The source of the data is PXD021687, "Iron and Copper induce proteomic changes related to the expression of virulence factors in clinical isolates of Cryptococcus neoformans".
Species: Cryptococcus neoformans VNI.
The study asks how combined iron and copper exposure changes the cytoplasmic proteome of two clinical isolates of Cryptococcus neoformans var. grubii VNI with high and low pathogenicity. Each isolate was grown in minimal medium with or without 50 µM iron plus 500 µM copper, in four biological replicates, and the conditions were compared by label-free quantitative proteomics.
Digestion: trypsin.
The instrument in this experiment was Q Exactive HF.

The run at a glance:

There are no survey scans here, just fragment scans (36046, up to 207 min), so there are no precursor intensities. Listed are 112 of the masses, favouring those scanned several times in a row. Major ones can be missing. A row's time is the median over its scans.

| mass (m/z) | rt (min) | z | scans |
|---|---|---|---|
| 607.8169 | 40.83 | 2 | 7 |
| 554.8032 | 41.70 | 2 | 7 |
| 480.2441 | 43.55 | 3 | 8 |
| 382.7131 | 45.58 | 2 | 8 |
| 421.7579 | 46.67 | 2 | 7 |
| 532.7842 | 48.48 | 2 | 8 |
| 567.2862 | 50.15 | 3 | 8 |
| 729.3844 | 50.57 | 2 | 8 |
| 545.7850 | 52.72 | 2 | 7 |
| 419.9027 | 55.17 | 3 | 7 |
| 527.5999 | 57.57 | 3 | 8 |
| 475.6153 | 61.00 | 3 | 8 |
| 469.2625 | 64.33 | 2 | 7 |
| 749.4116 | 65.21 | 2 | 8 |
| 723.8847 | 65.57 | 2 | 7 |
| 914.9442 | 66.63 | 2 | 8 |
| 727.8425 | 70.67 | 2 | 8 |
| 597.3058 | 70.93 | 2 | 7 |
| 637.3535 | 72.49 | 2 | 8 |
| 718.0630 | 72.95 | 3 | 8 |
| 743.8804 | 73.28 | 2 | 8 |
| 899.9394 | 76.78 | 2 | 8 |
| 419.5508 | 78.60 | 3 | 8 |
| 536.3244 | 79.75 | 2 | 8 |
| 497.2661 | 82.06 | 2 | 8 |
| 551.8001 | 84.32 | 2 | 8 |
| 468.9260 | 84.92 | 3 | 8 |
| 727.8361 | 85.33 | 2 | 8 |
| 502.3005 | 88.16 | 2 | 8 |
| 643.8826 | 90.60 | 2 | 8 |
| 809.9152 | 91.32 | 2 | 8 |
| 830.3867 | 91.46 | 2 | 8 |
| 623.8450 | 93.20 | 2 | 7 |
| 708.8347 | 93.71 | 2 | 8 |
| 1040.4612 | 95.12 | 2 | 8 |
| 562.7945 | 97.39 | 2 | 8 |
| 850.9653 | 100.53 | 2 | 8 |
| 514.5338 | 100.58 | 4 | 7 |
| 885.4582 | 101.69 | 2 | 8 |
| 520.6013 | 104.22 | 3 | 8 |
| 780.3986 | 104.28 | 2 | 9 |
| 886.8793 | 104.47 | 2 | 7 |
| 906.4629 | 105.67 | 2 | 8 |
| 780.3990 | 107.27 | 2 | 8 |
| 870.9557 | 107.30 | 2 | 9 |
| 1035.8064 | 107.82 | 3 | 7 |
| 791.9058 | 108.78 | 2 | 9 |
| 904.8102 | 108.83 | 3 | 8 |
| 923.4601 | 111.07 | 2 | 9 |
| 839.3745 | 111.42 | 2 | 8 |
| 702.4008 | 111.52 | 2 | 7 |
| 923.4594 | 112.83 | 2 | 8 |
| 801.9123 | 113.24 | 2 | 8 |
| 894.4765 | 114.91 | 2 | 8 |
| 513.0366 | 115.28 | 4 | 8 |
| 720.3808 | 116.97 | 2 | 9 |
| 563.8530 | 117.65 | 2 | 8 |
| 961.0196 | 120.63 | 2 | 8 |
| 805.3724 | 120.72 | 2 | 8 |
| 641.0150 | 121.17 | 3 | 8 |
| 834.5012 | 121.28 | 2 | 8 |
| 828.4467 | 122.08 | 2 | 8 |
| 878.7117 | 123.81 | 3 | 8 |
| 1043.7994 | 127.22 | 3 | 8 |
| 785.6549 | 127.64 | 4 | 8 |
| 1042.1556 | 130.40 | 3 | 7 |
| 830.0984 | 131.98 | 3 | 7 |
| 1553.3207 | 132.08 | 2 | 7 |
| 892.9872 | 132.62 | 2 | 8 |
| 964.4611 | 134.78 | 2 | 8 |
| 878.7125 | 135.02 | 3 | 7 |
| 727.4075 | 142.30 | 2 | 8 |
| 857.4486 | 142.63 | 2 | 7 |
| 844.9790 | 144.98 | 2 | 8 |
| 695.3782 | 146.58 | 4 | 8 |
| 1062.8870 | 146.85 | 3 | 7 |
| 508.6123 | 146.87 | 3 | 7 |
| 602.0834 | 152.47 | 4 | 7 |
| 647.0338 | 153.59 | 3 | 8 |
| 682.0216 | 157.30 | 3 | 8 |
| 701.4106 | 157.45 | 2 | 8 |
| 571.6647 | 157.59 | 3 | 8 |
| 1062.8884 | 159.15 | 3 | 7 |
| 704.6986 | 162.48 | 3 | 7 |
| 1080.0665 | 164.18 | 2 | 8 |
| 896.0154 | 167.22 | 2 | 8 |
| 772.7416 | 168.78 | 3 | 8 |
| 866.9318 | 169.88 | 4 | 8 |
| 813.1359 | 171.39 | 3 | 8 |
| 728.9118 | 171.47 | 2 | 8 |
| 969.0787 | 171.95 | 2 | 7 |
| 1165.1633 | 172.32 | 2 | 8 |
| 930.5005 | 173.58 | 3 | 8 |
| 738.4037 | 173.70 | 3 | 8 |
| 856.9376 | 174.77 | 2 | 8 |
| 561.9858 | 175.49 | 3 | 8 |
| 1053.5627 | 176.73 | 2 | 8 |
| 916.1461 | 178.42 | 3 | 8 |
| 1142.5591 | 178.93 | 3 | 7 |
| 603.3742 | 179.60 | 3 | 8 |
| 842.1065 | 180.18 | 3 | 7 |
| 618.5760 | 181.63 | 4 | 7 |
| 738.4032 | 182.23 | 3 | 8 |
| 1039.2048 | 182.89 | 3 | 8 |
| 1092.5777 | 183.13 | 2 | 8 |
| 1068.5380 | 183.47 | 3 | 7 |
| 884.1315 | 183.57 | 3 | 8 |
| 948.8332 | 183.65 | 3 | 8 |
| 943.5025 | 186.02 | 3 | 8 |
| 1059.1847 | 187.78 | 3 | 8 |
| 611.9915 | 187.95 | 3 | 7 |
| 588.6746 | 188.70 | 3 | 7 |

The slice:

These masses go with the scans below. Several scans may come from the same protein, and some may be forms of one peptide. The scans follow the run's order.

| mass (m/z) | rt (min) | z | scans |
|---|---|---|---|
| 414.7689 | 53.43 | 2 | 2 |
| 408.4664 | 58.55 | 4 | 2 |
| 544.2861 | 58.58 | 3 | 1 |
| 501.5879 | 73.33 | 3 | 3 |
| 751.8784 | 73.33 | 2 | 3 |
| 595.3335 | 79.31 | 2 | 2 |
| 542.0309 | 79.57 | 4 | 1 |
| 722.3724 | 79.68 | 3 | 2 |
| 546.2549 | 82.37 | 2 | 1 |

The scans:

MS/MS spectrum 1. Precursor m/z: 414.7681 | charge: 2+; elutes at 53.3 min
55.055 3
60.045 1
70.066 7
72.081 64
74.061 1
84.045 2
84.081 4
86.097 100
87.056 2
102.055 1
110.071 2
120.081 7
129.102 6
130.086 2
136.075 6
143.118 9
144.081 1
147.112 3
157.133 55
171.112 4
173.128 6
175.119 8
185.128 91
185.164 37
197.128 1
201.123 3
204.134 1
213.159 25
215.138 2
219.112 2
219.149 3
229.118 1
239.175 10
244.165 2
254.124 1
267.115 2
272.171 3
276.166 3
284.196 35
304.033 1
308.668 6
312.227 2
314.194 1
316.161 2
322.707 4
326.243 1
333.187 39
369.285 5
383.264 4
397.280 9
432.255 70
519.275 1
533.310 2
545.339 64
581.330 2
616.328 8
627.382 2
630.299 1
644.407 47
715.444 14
Fragment matches: immonium V = 72.081, immonium T = 74.061, immonium L/I = 86.097, AV-CO internal = 143.118, a2+ = 157.133, AV internal = 171.112, y1+ = 175.119, b2+ = 185.128, VL-CO internal = 185.164, VL internal = 213.159, y2+ = 276.166, b3+ = 284.196, VLV internal = 312.227, y6-NH3++ = 314.194, y3-NH3+ = 316.161, y6++ = 322.707, y3+ = 333.187, a4+ = 369.285, AVLV internal = 383.264, b4+ = 397.280, y4+ = 432.255, y5+ = 545.339, y6-NH3+ = 627.382, y6+ = 644.407, y7+ = 715.444
Best match: LAVLVGTR, secure, 99%

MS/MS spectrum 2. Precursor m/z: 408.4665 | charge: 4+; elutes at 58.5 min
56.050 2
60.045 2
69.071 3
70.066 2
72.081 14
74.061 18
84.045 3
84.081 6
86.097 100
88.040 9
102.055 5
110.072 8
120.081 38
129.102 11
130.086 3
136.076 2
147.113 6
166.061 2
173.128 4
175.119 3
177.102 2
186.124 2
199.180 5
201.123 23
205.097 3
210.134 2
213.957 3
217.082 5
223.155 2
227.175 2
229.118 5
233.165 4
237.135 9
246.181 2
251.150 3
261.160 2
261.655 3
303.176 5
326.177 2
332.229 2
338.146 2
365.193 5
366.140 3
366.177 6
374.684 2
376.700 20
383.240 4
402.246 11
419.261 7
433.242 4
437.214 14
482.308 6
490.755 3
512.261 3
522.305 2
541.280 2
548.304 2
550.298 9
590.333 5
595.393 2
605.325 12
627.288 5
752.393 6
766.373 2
Fragment matches: immonium S = 60.045, immonium V = 72.081, y1++ = 74.061, immonium E-H2O = 84.045, immonium K-NH3 = 84.081, immonium L/I = 86.097, immonium D = 88.040, immonium E = 102.055, immonium H = 110.072, immonium F = 120.081, y1-H2O+ = 129.102, y1-NH3+ = 130.086, y1+ = 147.113, FG-CO internal = 177.102, GK internal = 186.124, DI-CO internal = 201.123, FG internal = 205.097, y4++ = 210.134, TD internal = 217.082, DI internal = 229.118, IF-CO internal = 233.165, b2+ = 237.135, IF internal = 261.160, b6++ = 326.177, y3+ = 332.229, HEA internal = 338.146, b3+ = 366.177, b7-H2O++ = 374.684, y7++ = 376.700, y4+ = 419.261, y8++ = 433.242, b4+ = 437.214, y9++ = 490.755, a5+ = 522.305, y10++ = 541.280, y5+ = 548.304, b5+ = 550.298, y6+ = 605.325, y7+ = 752.393, b7+ = 766.373
Best match: VHEALTDIFGESGKK, secure, 99%
Another precursor seems to contribute: HLGGFDIVHVK (3+, m/z 407.90): y2+ = 246.181, b2+ = 251.150, b4+ = 365.193, y3+ = 383.240, y4+ = 482.308, b5+ = 512.261, y5+ = 595.393, b6+ = 627.288

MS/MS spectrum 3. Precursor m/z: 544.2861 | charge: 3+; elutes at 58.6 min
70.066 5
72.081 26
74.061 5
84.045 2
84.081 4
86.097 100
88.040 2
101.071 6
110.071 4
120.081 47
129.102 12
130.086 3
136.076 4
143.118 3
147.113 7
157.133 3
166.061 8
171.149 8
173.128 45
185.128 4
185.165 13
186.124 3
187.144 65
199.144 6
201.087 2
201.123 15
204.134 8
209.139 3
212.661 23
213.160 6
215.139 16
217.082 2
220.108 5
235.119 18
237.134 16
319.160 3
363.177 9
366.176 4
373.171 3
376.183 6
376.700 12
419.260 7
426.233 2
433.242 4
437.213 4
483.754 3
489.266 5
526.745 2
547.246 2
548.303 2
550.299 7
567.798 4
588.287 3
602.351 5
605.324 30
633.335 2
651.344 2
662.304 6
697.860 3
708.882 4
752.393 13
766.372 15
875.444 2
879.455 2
The same neutral mass as scan 2, at another charge and at about the same time. Shared peaks include that scan's y1+, y1++, y4+, y5+, y6+, y7+, y7++ and y8++.
Fragment matches: immonium V = 72.081, y1++ = 74.061, immonium E-H2O = 84.045, immonium K-NH3 = 84.081, immonium L/I = 86.097, immonium D = 88.040, immonium H = 110.071, immonium F = 120.081, y1-H2O+ = 129.102, y1-NH3+ = 130.086, y1+ = 147.113, AL-CO internal = 157.133, AL internal = 185.128, GK internal = 186.124, LT-CO internal = 187.144, EA internal = 201.087, a2+ = 209.139, LT internal = 215.139, TD internal = 217.082, b2+ = 237.134, b3+ = 366.176, y7++ = 376.700, y4+ = 419.260, y8++ = 433.242, b4+ = 437.213, y5+ = 548.303, b5+ = 550.299, y6+ = 605.324, y12++ = 633.335, b6+ = 651.344, y13++ = 697.860, y7+ = 752.393, b7+ = 766.372, b8+ = 879.455
Best match: VHEALTDIFGESGKK, secure, 98%

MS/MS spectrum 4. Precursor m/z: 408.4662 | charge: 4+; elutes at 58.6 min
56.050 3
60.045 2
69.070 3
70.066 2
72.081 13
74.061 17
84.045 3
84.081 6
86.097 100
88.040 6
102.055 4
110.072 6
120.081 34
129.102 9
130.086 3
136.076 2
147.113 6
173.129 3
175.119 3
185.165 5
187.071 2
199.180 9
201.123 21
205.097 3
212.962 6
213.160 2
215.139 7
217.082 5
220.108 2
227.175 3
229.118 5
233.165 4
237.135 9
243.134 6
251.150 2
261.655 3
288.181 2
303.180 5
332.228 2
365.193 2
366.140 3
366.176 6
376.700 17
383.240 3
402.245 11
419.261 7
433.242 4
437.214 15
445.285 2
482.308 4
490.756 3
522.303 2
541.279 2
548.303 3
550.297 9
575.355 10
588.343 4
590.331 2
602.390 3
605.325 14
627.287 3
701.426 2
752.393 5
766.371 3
Same neutral mass as scan 3, at another charge and at about the same time. Recurring here: that scan's y1+, y1++, y4+, y5+, y6+, y7+, y7++ and y8++.
Fragment matches: immonium S = 60.045, immonium V = 72.081, y1++ = 74.061, immonium E-H2O = 84.045, immonium K-NH3 = 84.081, immonium L/I = 86.097, immonium D = 88.040, immonium E = 102.055, immonium H = 110.072, immonium F = 120.081, y1-H2O+ = 129.102, y1-NH3+ = 130.086, y1+ = 147.113, GE internal = 187.071, DI-CO internal = 201.123, FG internal = 205.097, LT internal = 215.139, TD internal = 217.082, DI internal = 229.118, b2+ = 237.135, y3+ = 332.228, b3+ = 366.176, y7++ = 376.700, y4+ = 419.261, y8++ = 433.242, b4+ = 437.214, y9++ = 490.756, a5+ = 522.303, y10++ = 541.279, y5+ = 548.303, b5+ = 550.297, y6+ = 605.325, y7+ = 752.393, b7+ = 766.371
Best match: VHEALTDIFGESGKK, secure, 99%

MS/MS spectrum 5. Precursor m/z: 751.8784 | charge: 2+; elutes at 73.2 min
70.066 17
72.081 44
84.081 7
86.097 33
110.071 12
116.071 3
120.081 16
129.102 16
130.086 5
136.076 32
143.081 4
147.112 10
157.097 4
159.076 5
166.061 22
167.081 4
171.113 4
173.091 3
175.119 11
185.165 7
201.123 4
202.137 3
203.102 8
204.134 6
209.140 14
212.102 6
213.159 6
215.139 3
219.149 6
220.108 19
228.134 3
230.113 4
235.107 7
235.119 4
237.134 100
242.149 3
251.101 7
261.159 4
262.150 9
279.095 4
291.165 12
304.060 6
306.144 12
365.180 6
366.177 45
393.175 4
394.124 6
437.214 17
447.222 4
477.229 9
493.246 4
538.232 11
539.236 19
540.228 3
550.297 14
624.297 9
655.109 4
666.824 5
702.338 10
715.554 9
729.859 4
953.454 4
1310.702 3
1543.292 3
Against scan 4, this peptide measures about 128.09 Da lighter. The peaks in common include that scan's b2+, b3+, b4+, b5+ and y1+. Shifted by that mass: that scan's y3+ to 204.134 (y2+ here), y4+ to 291.165 (y3+ here), y6+ to 477.229 (y5+ here), y7+ to 624.297 (y6+ here).
Fragment matches: immonium V = 72.081, immonium K-NH3 = 84.081, immonium L/I = 86.097, immonium H = 110.071, immonium F = 120.081, y1-H2O+ = 129.102, y1-NH3+ = 130.086, y1+ = 147.112, y2+ = 204.134, a2+ = 209.140, LT internal = 215.139, b2+ = 237.134, IF internal = 261.159, y3+ = 291.165, b3+ = 366.177, b4+ = 437.214, IFGE internal = 447.222, y5+ = 477.229, b5+ = 550.297, y6+ = 624.297, y13++ = 702.338, y9+ = 953.454
Best match: VHEALTDIFGESGK, secure, 99%

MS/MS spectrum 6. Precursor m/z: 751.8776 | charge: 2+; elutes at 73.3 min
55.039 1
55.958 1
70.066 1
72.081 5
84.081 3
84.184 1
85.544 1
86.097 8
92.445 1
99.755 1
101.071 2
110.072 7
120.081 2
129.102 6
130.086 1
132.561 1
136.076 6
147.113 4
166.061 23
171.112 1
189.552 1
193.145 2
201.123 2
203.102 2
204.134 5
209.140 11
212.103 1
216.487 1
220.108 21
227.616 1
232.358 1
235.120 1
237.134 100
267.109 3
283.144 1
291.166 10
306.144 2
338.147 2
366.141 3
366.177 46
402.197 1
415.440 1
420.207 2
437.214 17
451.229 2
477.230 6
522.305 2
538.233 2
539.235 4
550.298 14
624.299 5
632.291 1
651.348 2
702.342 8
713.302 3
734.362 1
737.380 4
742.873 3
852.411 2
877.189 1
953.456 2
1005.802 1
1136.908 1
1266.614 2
Same precursor as scan 5 and at about the same time. The peaks in common include that scan's b5+, y1+, y2+, y3+, y5+, y6+, y9+ and y13++.
Fragment matches: immonium V = 72.081, immonium K-NH3 = 84.081, immonium L/I = 86.097, immonium H = 110.072, immonium F = 120.081, y1-H2O+ = 129.102, y1-NH3+ = 130.086, y1+ = 147.113, y2+ = 204.134, a2+ = 209.140, b2+ = 237.134, HE internal = 267.109, y3+ = 291.166, HEA internal = 338.147, b3+ = 366.177, y4-H2O+ = 402.197, y4+ = 420.207, b4+ = 437.214, HEAL internal = 451.229, y5+ = 477.230, a5+ = 522.305, b5+ = 550.298, y6+ = 624.299, b6+ = 651.348, y13++ = 702.342, y7+ = 737.380, prec-H2O++ = 742.873, y8+ = 852.411, y9+ = 953.456, y12+ = 1266.614
Best match: VHEALTDIFGESGK, secure, 99%

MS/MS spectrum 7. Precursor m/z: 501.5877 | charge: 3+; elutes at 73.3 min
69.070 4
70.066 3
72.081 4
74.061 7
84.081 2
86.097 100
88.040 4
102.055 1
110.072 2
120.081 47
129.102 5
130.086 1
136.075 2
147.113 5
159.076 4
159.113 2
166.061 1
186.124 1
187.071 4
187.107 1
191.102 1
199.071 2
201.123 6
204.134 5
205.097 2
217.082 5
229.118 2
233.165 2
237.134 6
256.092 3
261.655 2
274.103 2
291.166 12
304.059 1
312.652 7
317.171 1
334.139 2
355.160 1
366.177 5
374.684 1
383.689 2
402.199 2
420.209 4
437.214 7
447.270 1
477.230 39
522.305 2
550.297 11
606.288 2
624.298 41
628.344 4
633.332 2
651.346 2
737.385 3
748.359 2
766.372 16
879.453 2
Same neutral mass as scan 6, at another charge and at about the same time. Shared peaks include that scan's b6+, y1+, y2+, y3+, y4+, y5+, y6+ and y7+.
Fragment matches: immonium V = 72.081, y1++ = 74.061, immonium K-NH3 = 84.081, immonium L/I = 86.097, immonium D = 88.040, immonium E = 102.055, immonium H = 110.072, immonium F = 120.081, y1-H2O+ = 129.102, y1-NH3+ = 130.086, y1+ = 147.113, GE-CO internal = 159.076, y2-H2O+ = 186.124, GE internal = 187.071, y2-NH3+ = 187.107, TD-H2O internal = 199.071, DI-CO internal = 201.123, y2+ = 204.134, FG internal = 205.097, TD internal = 217.082, DI internal = 229.118, b2+ = 237.134, GES-H2O internal = 256.092, GES internal = 274.103, y3+ = 291.166, y6++ = 312.652, b6-H2O++ = 317.171, FGE internal = 334.139, b3+ = 366.177, b7-H2O++ = 374.684, b7++ = 383.689, y4-H2O+ = 402.199, y4+ = 420.209, b4+ = 437.214, y5+ = 477.230, a5+ = 522.305, b5+ = 550.297, y6-H2O+ = 606.288, y6+ = 624.298, b6-H2O+ = 633.332, b6+ = 651.346, y7+ = 737.385, b7-H2O+ = 748.359, b7+ = 766.372, b8+ = 879.453
Best match: VHEALTDIFGESGK, secure, 99%

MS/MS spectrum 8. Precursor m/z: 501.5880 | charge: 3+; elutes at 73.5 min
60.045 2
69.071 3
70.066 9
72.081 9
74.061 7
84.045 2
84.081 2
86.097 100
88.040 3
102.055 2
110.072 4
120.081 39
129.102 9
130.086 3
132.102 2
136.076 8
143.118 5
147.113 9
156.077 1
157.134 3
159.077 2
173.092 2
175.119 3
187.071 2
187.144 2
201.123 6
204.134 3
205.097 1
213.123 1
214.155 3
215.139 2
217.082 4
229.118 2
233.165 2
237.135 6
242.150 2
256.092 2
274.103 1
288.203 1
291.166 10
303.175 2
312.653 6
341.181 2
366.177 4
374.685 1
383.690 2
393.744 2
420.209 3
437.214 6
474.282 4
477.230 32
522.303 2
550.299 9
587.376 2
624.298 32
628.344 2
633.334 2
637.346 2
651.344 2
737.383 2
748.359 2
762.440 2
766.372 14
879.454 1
Same neutral mass as scan 5, in a different charge state and at about the same time. The peaks in common include that scan's b3+, b4+, b5+, y1+, y2+, y3+, y5+ and y6+.
Fragment matches: immonium S = 60.045, immonium V = 72.081, y1++ = 74.061, immonium E-H2O = 84.045, immonium K-NH3 = 84.081, immonium L/I = 86.097, immonium D = 88.040, immonium E = 102.055, immonium H = 110.072, immonium F = 120.081, y1-H2O+ = 129.102, y1-NH3+ = 130.086, y1+ = 147.113, GE-CO internal = 159.077, GE internal = 187.071, LT-CO internal = 187.144, DI-CO internal = 201.123, y2+ = 204.134, FG internal = 205.097, LT internal = 215.139, TD internal = 217.082, DI internal = 229.118, b2+ = 237.135, GES-H2O internal = 256.092, GES internal = 274.103, y3+ = 291.166, y6++ = 312.653, b3+ = 366.177, b7-H2O++ = 374.685, b7++ = 383.690, y4+ = 420.209, b4+ = 437.214, y5+ = 477.230, a5+ = 522.303, b5+ = 550.299, y6+ = 624.298, b6-H2O+ = 633.334, b6+ = 651.344, y7+ = 737.383, b7-H2O+ = 748.359, b7+ = 766.372, b8+ = 879.454
Best match: VHEALTDIFGESGK, secure, 99%

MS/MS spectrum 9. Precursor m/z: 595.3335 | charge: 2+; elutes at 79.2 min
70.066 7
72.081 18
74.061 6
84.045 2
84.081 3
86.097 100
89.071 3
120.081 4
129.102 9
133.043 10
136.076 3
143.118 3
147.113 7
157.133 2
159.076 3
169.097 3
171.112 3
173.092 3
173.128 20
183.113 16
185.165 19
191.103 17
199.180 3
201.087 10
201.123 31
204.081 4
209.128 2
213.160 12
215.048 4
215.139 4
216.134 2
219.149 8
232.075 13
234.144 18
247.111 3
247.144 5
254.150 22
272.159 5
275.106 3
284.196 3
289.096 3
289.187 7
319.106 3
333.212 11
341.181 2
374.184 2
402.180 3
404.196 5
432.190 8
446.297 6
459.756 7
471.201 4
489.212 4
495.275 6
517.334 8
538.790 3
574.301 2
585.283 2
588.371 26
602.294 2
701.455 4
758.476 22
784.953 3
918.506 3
Fragment matches: immonium V = 72.081, immonium K-NH3 = 84.081, immonium L/I = 86.097, y1-H2O+ = 129.102, immonium C(cam) = 133.043, GI-CO internal = 143.118, y1+ = 147.113, SA internal = 159.076, GI internal = 171.112, a2+ = 173.128, b2-H2O+ = 183.113, IV-CO internal = 185.165, b2+ = 201.123, AC[Carbamidomethyl]-CO internal = 204.081, IV internal = 213.160, y2-H2O+ = 216.134, AC[Carbamidomethyl] internal = 232.075, y2+ = 234.144, b3-H2O+ = 254.150, b3+ = 272.159, AIV internal = 284.196, AC[Carbamidomethyl]G internal = 289.096, SAC[Carbamidomethyl] internal = 319.106, y3+ = 333.212, AC[Carbamidomethyl]GI internal = 402.180, a4+ = 404.196, b4+ = 432.190, y4+ = 446.297, y9++ = 459.756, b5-H2O+ = 471.201, b5+ = 489.212, y10++ = 495.275, y5+ = 517.334, y11++ = 538.790, a6+ = 574.301, y6+ = 588.371, b6+ = 602.294, y7+ = 701.455, y8+ = 758.476, y9+ = 918.506
Best match: LSAC[Carbamidomethyl]GIAAIVSK, secure, 99%

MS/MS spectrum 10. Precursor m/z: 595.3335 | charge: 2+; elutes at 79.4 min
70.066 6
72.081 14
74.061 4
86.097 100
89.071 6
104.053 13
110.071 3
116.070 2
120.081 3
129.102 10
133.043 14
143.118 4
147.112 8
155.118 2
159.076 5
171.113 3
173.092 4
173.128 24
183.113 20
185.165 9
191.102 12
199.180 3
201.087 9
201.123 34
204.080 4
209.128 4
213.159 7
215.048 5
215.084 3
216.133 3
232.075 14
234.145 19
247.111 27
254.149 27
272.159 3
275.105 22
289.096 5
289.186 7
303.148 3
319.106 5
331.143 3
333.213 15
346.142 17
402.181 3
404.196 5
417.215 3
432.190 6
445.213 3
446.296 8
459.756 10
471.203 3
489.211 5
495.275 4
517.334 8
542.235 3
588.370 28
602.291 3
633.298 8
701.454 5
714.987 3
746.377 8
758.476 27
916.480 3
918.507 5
The same precursor as scan 9 and at about the same time. Shared peaks include that scan's y4+, y5+, y6+, y7+, y8+, y9+, y9++ and y10++.
Fragment matches: immonium V = 72.081, immonium L/I = 86.097, y1-H2O+ = 129.102, immonium C(cam) = 133.043, GI-CO internal = 143.118, y1+ = 147.112, SA internal = 159.076, GI internal = 171.113, a2+ = 173.128, b2-H2O+ = 183.113, IV-CO internal = 185.165, b2+ = 201.123, AC[Carbamidomethyl]-CO internal = 204.080, IV internal = 213.159, y2-H2O+ = 216.133, AC[Carbamidomethyl] internal = 232.075, y2+ = 234.145, b3-H2O+ = 254.149, b3+ = 272.159, AC[Carbamidomethyl]G internal = 289.096, SAC[Carbamidomethyl] internal = 319.106, C[Carbamidomethyl]GI internal = 331.143, y3+ = 333.213, AC[Carbamidomethyl]GI internal = 402.181, a4+ = 404.196, b4+ = 432.190, y4+ = 446.296, y9++ = 459.756, b5-H2O+ = 471.203, b5+ = 489.211, y10++ = 495.275, y5+ = 517.334, y6+ = 588.370, b6+ = 602.291, y7+ = 701.454, y8+ = 758.476, y9+ = 918.507
Best match: LSAC[Carbamidomethyl]GIAAIVSK, secure, 99%

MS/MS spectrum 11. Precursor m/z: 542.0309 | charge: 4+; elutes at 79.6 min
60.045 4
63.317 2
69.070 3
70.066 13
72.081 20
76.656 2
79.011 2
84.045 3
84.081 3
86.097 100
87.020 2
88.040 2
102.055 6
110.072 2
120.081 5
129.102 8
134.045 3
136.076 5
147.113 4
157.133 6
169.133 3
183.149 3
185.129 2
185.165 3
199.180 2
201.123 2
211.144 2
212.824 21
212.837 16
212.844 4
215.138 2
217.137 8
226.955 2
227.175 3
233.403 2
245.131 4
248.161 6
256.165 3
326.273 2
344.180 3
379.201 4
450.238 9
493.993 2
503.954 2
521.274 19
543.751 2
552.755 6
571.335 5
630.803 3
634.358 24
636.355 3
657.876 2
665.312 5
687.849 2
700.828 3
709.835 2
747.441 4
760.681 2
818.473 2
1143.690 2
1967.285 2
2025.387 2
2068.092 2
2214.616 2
Fragment matches: immonium S = 60.045, immonium V = 72.081, immonium E-H2O = 84.045, immonium K-NH3 = 84.081, immonium L/I = 86.097, immonium D = 88.040, immonium E = 102.055, immonium H = 110.072, y1-H2O+ = 129.102, y1+ = 147.113, AI-CO internal = 157.133, AI internal = 185.129, a2+ = 185.165, II-CO internal = 199.180, VT internal = 201.123, II internal = 227.175, y2+ = 248.161, IAA internal = 256.165, y3+ = 379.201, y4+ = 450.238, y5+ = 521.274, b11-H2O++ = 543.751, b11++ = 552.755, b13++ = 630.803, y6+ = 634.358, b14-H2O++ = 665.312, b15-H2O++ = 700.828, b15++ = 709.835, y7+ = 747.441, y8+ = 818.473
Best match: IVTHHAEDGSGVGSAIIAAMTK, probable, 90%

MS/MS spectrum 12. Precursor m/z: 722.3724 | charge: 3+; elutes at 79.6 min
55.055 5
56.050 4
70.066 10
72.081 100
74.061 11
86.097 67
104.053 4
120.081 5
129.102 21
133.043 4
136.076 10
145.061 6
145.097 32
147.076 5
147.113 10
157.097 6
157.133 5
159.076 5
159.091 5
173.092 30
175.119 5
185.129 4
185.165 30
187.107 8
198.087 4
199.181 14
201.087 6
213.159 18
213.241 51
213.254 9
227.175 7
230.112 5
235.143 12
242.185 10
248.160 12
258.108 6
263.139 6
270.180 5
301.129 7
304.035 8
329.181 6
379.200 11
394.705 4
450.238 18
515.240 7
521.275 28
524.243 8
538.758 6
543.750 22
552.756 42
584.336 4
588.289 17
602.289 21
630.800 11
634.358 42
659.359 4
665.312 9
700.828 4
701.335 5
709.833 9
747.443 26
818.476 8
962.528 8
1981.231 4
Same neutral mass as scan 11, at another charge and at about the same time. Recurring here: scan 11's y1+, y2+, y3+, y4+, y5+, y6+, y7+ and y8+.
Fragment matches: immonium V = 72.081, y1++ = 74.061, immonium L/I = 86.097, immonium M = 104.053, y1-H2O+ = 129.102, GS internal = 145.061, y1+ = 147.113, GV internal = 157.097, AI-CO internal = 157.133, SA internal = 159.076, AE-CO internal = 173.092, AI internal = 185.129, a2+ = 185.165, II-CO internal = 199.181, AE internal = 201.087, b2+ = 213.159, II internal = 227.175, y2+ = 248.160, GSAI internal = 329.181, y3+ = 379.200, b7++ = 394.705, y4+ = 450.238, b10-H2O++ = 515.240, y5+ = 521.275, b10++ = 524.243, b11-H2O++ = 543.750, b11++ = 552.756, b12++ = 602.289, b13++ = 630.800, y6+ = 634.358, b6+ = 659.359, b14-H2O++ = 665.312, b15-H2O++ = 700.828, b15-H2O++ isotope = 701.335, b15++ = 709.833, y7+ = 747.443, y8+ = 818.476, y10+ = 962.528
Best match: IVTHHAEDGSGVGSAIIAAMTK, secure, 99%

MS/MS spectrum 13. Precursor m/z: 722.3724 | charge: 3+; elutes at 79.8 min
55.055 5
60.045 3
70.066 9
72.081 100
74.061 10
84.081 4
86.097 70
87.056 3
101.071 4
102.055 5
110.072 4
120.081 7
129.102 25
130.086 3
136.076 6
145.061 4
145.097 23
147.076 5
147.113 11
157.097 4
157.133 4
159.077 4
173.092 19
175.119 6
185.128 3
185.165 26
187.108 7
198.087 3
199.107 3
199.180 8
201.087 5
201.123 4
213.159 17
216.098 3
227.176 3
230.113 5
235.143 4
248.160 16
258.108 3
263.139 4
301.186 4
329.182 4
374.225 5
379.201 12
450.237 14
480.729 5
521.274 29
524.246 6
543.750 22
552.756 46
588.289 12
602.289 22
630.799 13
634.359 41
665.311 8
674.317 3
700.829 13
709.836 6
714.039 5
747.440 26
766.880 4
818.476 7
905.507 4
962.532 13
The same precursor as scan 12 and at about the same time. Shared peaks include scan 12's y2+, y3+, y4+, y5+, y6+, y7+, y8+ and y10+.
Fragment matches: immonium S = 60.045, immonium V = 72.081, y1++ = 74.061, immonium K-NH3 = 84.081, immonium L/I = 86.097, immonium E = 102.055, immonium H = 110.072, y1-H2O+ = 129.102, y1-NH3+ = 130.086, GS internal = 145.061, y1+ = 147.113, GV internal = 157.097, AI-CO internal = 157.133, SA internal = 159.077, AE-CO internal = 173.092, AI internal = 185.128, a2+ = 185.165, GSA-H2O internal = 198.087, II-CO internal = 199.180, AE internal = 201.087, VT internal = 201.123, b2+ = 213.159, GSA internal = 216.098, II internal = 227.176, y2+ = 248.160, GSAI internal = 329.182, y7++ = 374.225, y3+ = 379.201, y4+ = 450.237, b9++ = 480.729, y5+ = 521.274, b10++ = 524.246, b11-H2O++ = 543.750, b11++ = 552.756, b12++ = 602.289, b13++ = 630.799, y6+ = 634.359, b14-H2O++ = 665.311, b14++ = 674.317, b15-H2O++ = 700.829, b15++ = 709.836, y7+ = 747.440, y8+ = 818.476, y9+ = 905.507, y10+ = 962.532
Best match: IVTHHAEDGSGVGSAIIAAMTK, secure, 99%

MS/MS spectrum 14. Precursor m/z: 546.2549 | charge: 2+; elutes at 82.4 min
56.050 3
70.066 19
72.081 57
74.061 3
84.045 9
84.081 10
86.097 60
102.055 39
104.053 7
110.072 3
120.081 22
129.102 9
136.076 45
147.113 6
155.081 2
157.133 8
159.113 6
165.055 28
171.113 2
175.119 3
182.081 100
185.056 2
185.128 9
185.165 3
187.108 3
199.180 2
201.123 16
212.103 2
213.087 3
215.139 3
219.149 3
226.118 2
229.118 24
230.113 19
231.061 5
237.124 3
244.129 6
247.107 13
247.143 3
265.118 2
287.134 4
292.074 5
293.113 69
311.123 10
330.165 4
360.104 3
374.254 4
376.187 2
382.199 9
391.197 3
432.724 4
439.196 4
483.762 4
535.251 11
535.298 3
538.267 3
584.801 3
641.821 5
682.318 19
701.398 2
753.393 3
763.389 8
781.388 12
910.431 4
Fragment matches: immonium V = 72.081, immonium E-H2O = 84.045, immonium K-NH3 = 84.081, immonium E = 102.055, immonium F = 120.081, immonium Y = 136.076, y1+ = 182.081, VE-CO internal = 201.123, FV-CO internal = 219.149, b2-H2O+ = 226.118, VE internal = 229.118, b2+ = 244.129, FV internal = 247.143, y2-H2O+ = 293.113, y2+ = 311.123, FVE internal = 376.187, b7++ = 391.197, SGFF internal = 439.196, b5+ = 535.251, b6+ = 682.318, a7+ = 753.393, b7+ = 781.388, b8+ = 910.431
Best match: KDSGFFVEY, secure, 99%

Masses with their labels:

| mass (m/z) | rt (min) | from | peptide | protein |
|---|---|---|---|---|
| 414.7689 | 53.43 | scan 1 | LAVLVGTR | Phosphotransferase (J9VWU8) |
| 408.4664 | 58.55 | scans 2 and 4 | VHEALTDIFGESGKK | Phosphotransferase (J9VWU8) |
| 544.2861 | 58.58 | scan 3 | VHEALTDIFGESGKK | Phosphotransferase (J9VWU8) |
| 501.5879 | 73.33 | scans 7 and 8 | VHEALTDIFGESGK | Phosphotransferase (J9VWU8) |
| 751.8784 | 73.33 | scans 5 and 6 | VHEALTDIFGESGK | Phosphotransferase (J9VWU8) |
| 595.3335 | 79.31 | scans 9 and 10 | LSAC[Carbamidomethyl]GIAAIVSK | Phosphotransferase (J9VWU8) |
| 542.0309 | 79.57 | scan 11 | IVTHHAEDGSGVGSAIIAAMTK | Phosphotransferase (J9VWU8) |
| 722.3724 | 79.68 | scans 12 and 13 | IVTHHAEDGSGVGSAIIAAMTK | Phosphotransferase (J9VWU8) |
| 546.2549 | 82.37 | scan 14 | KDSGFFVEY | Phosphotransferase (J9VWU8) |

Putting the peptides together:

- Scans 1, 2, 3, 4, 5, 6, 7, 8, 9, 10, 11, 12, 13 and 14: 6 peptides of Phosphotransferase (CNAG_05480, J9VWU8). These scans cover residues 461-468, 472-483, 510-546 and 549-557 of its 557 residues.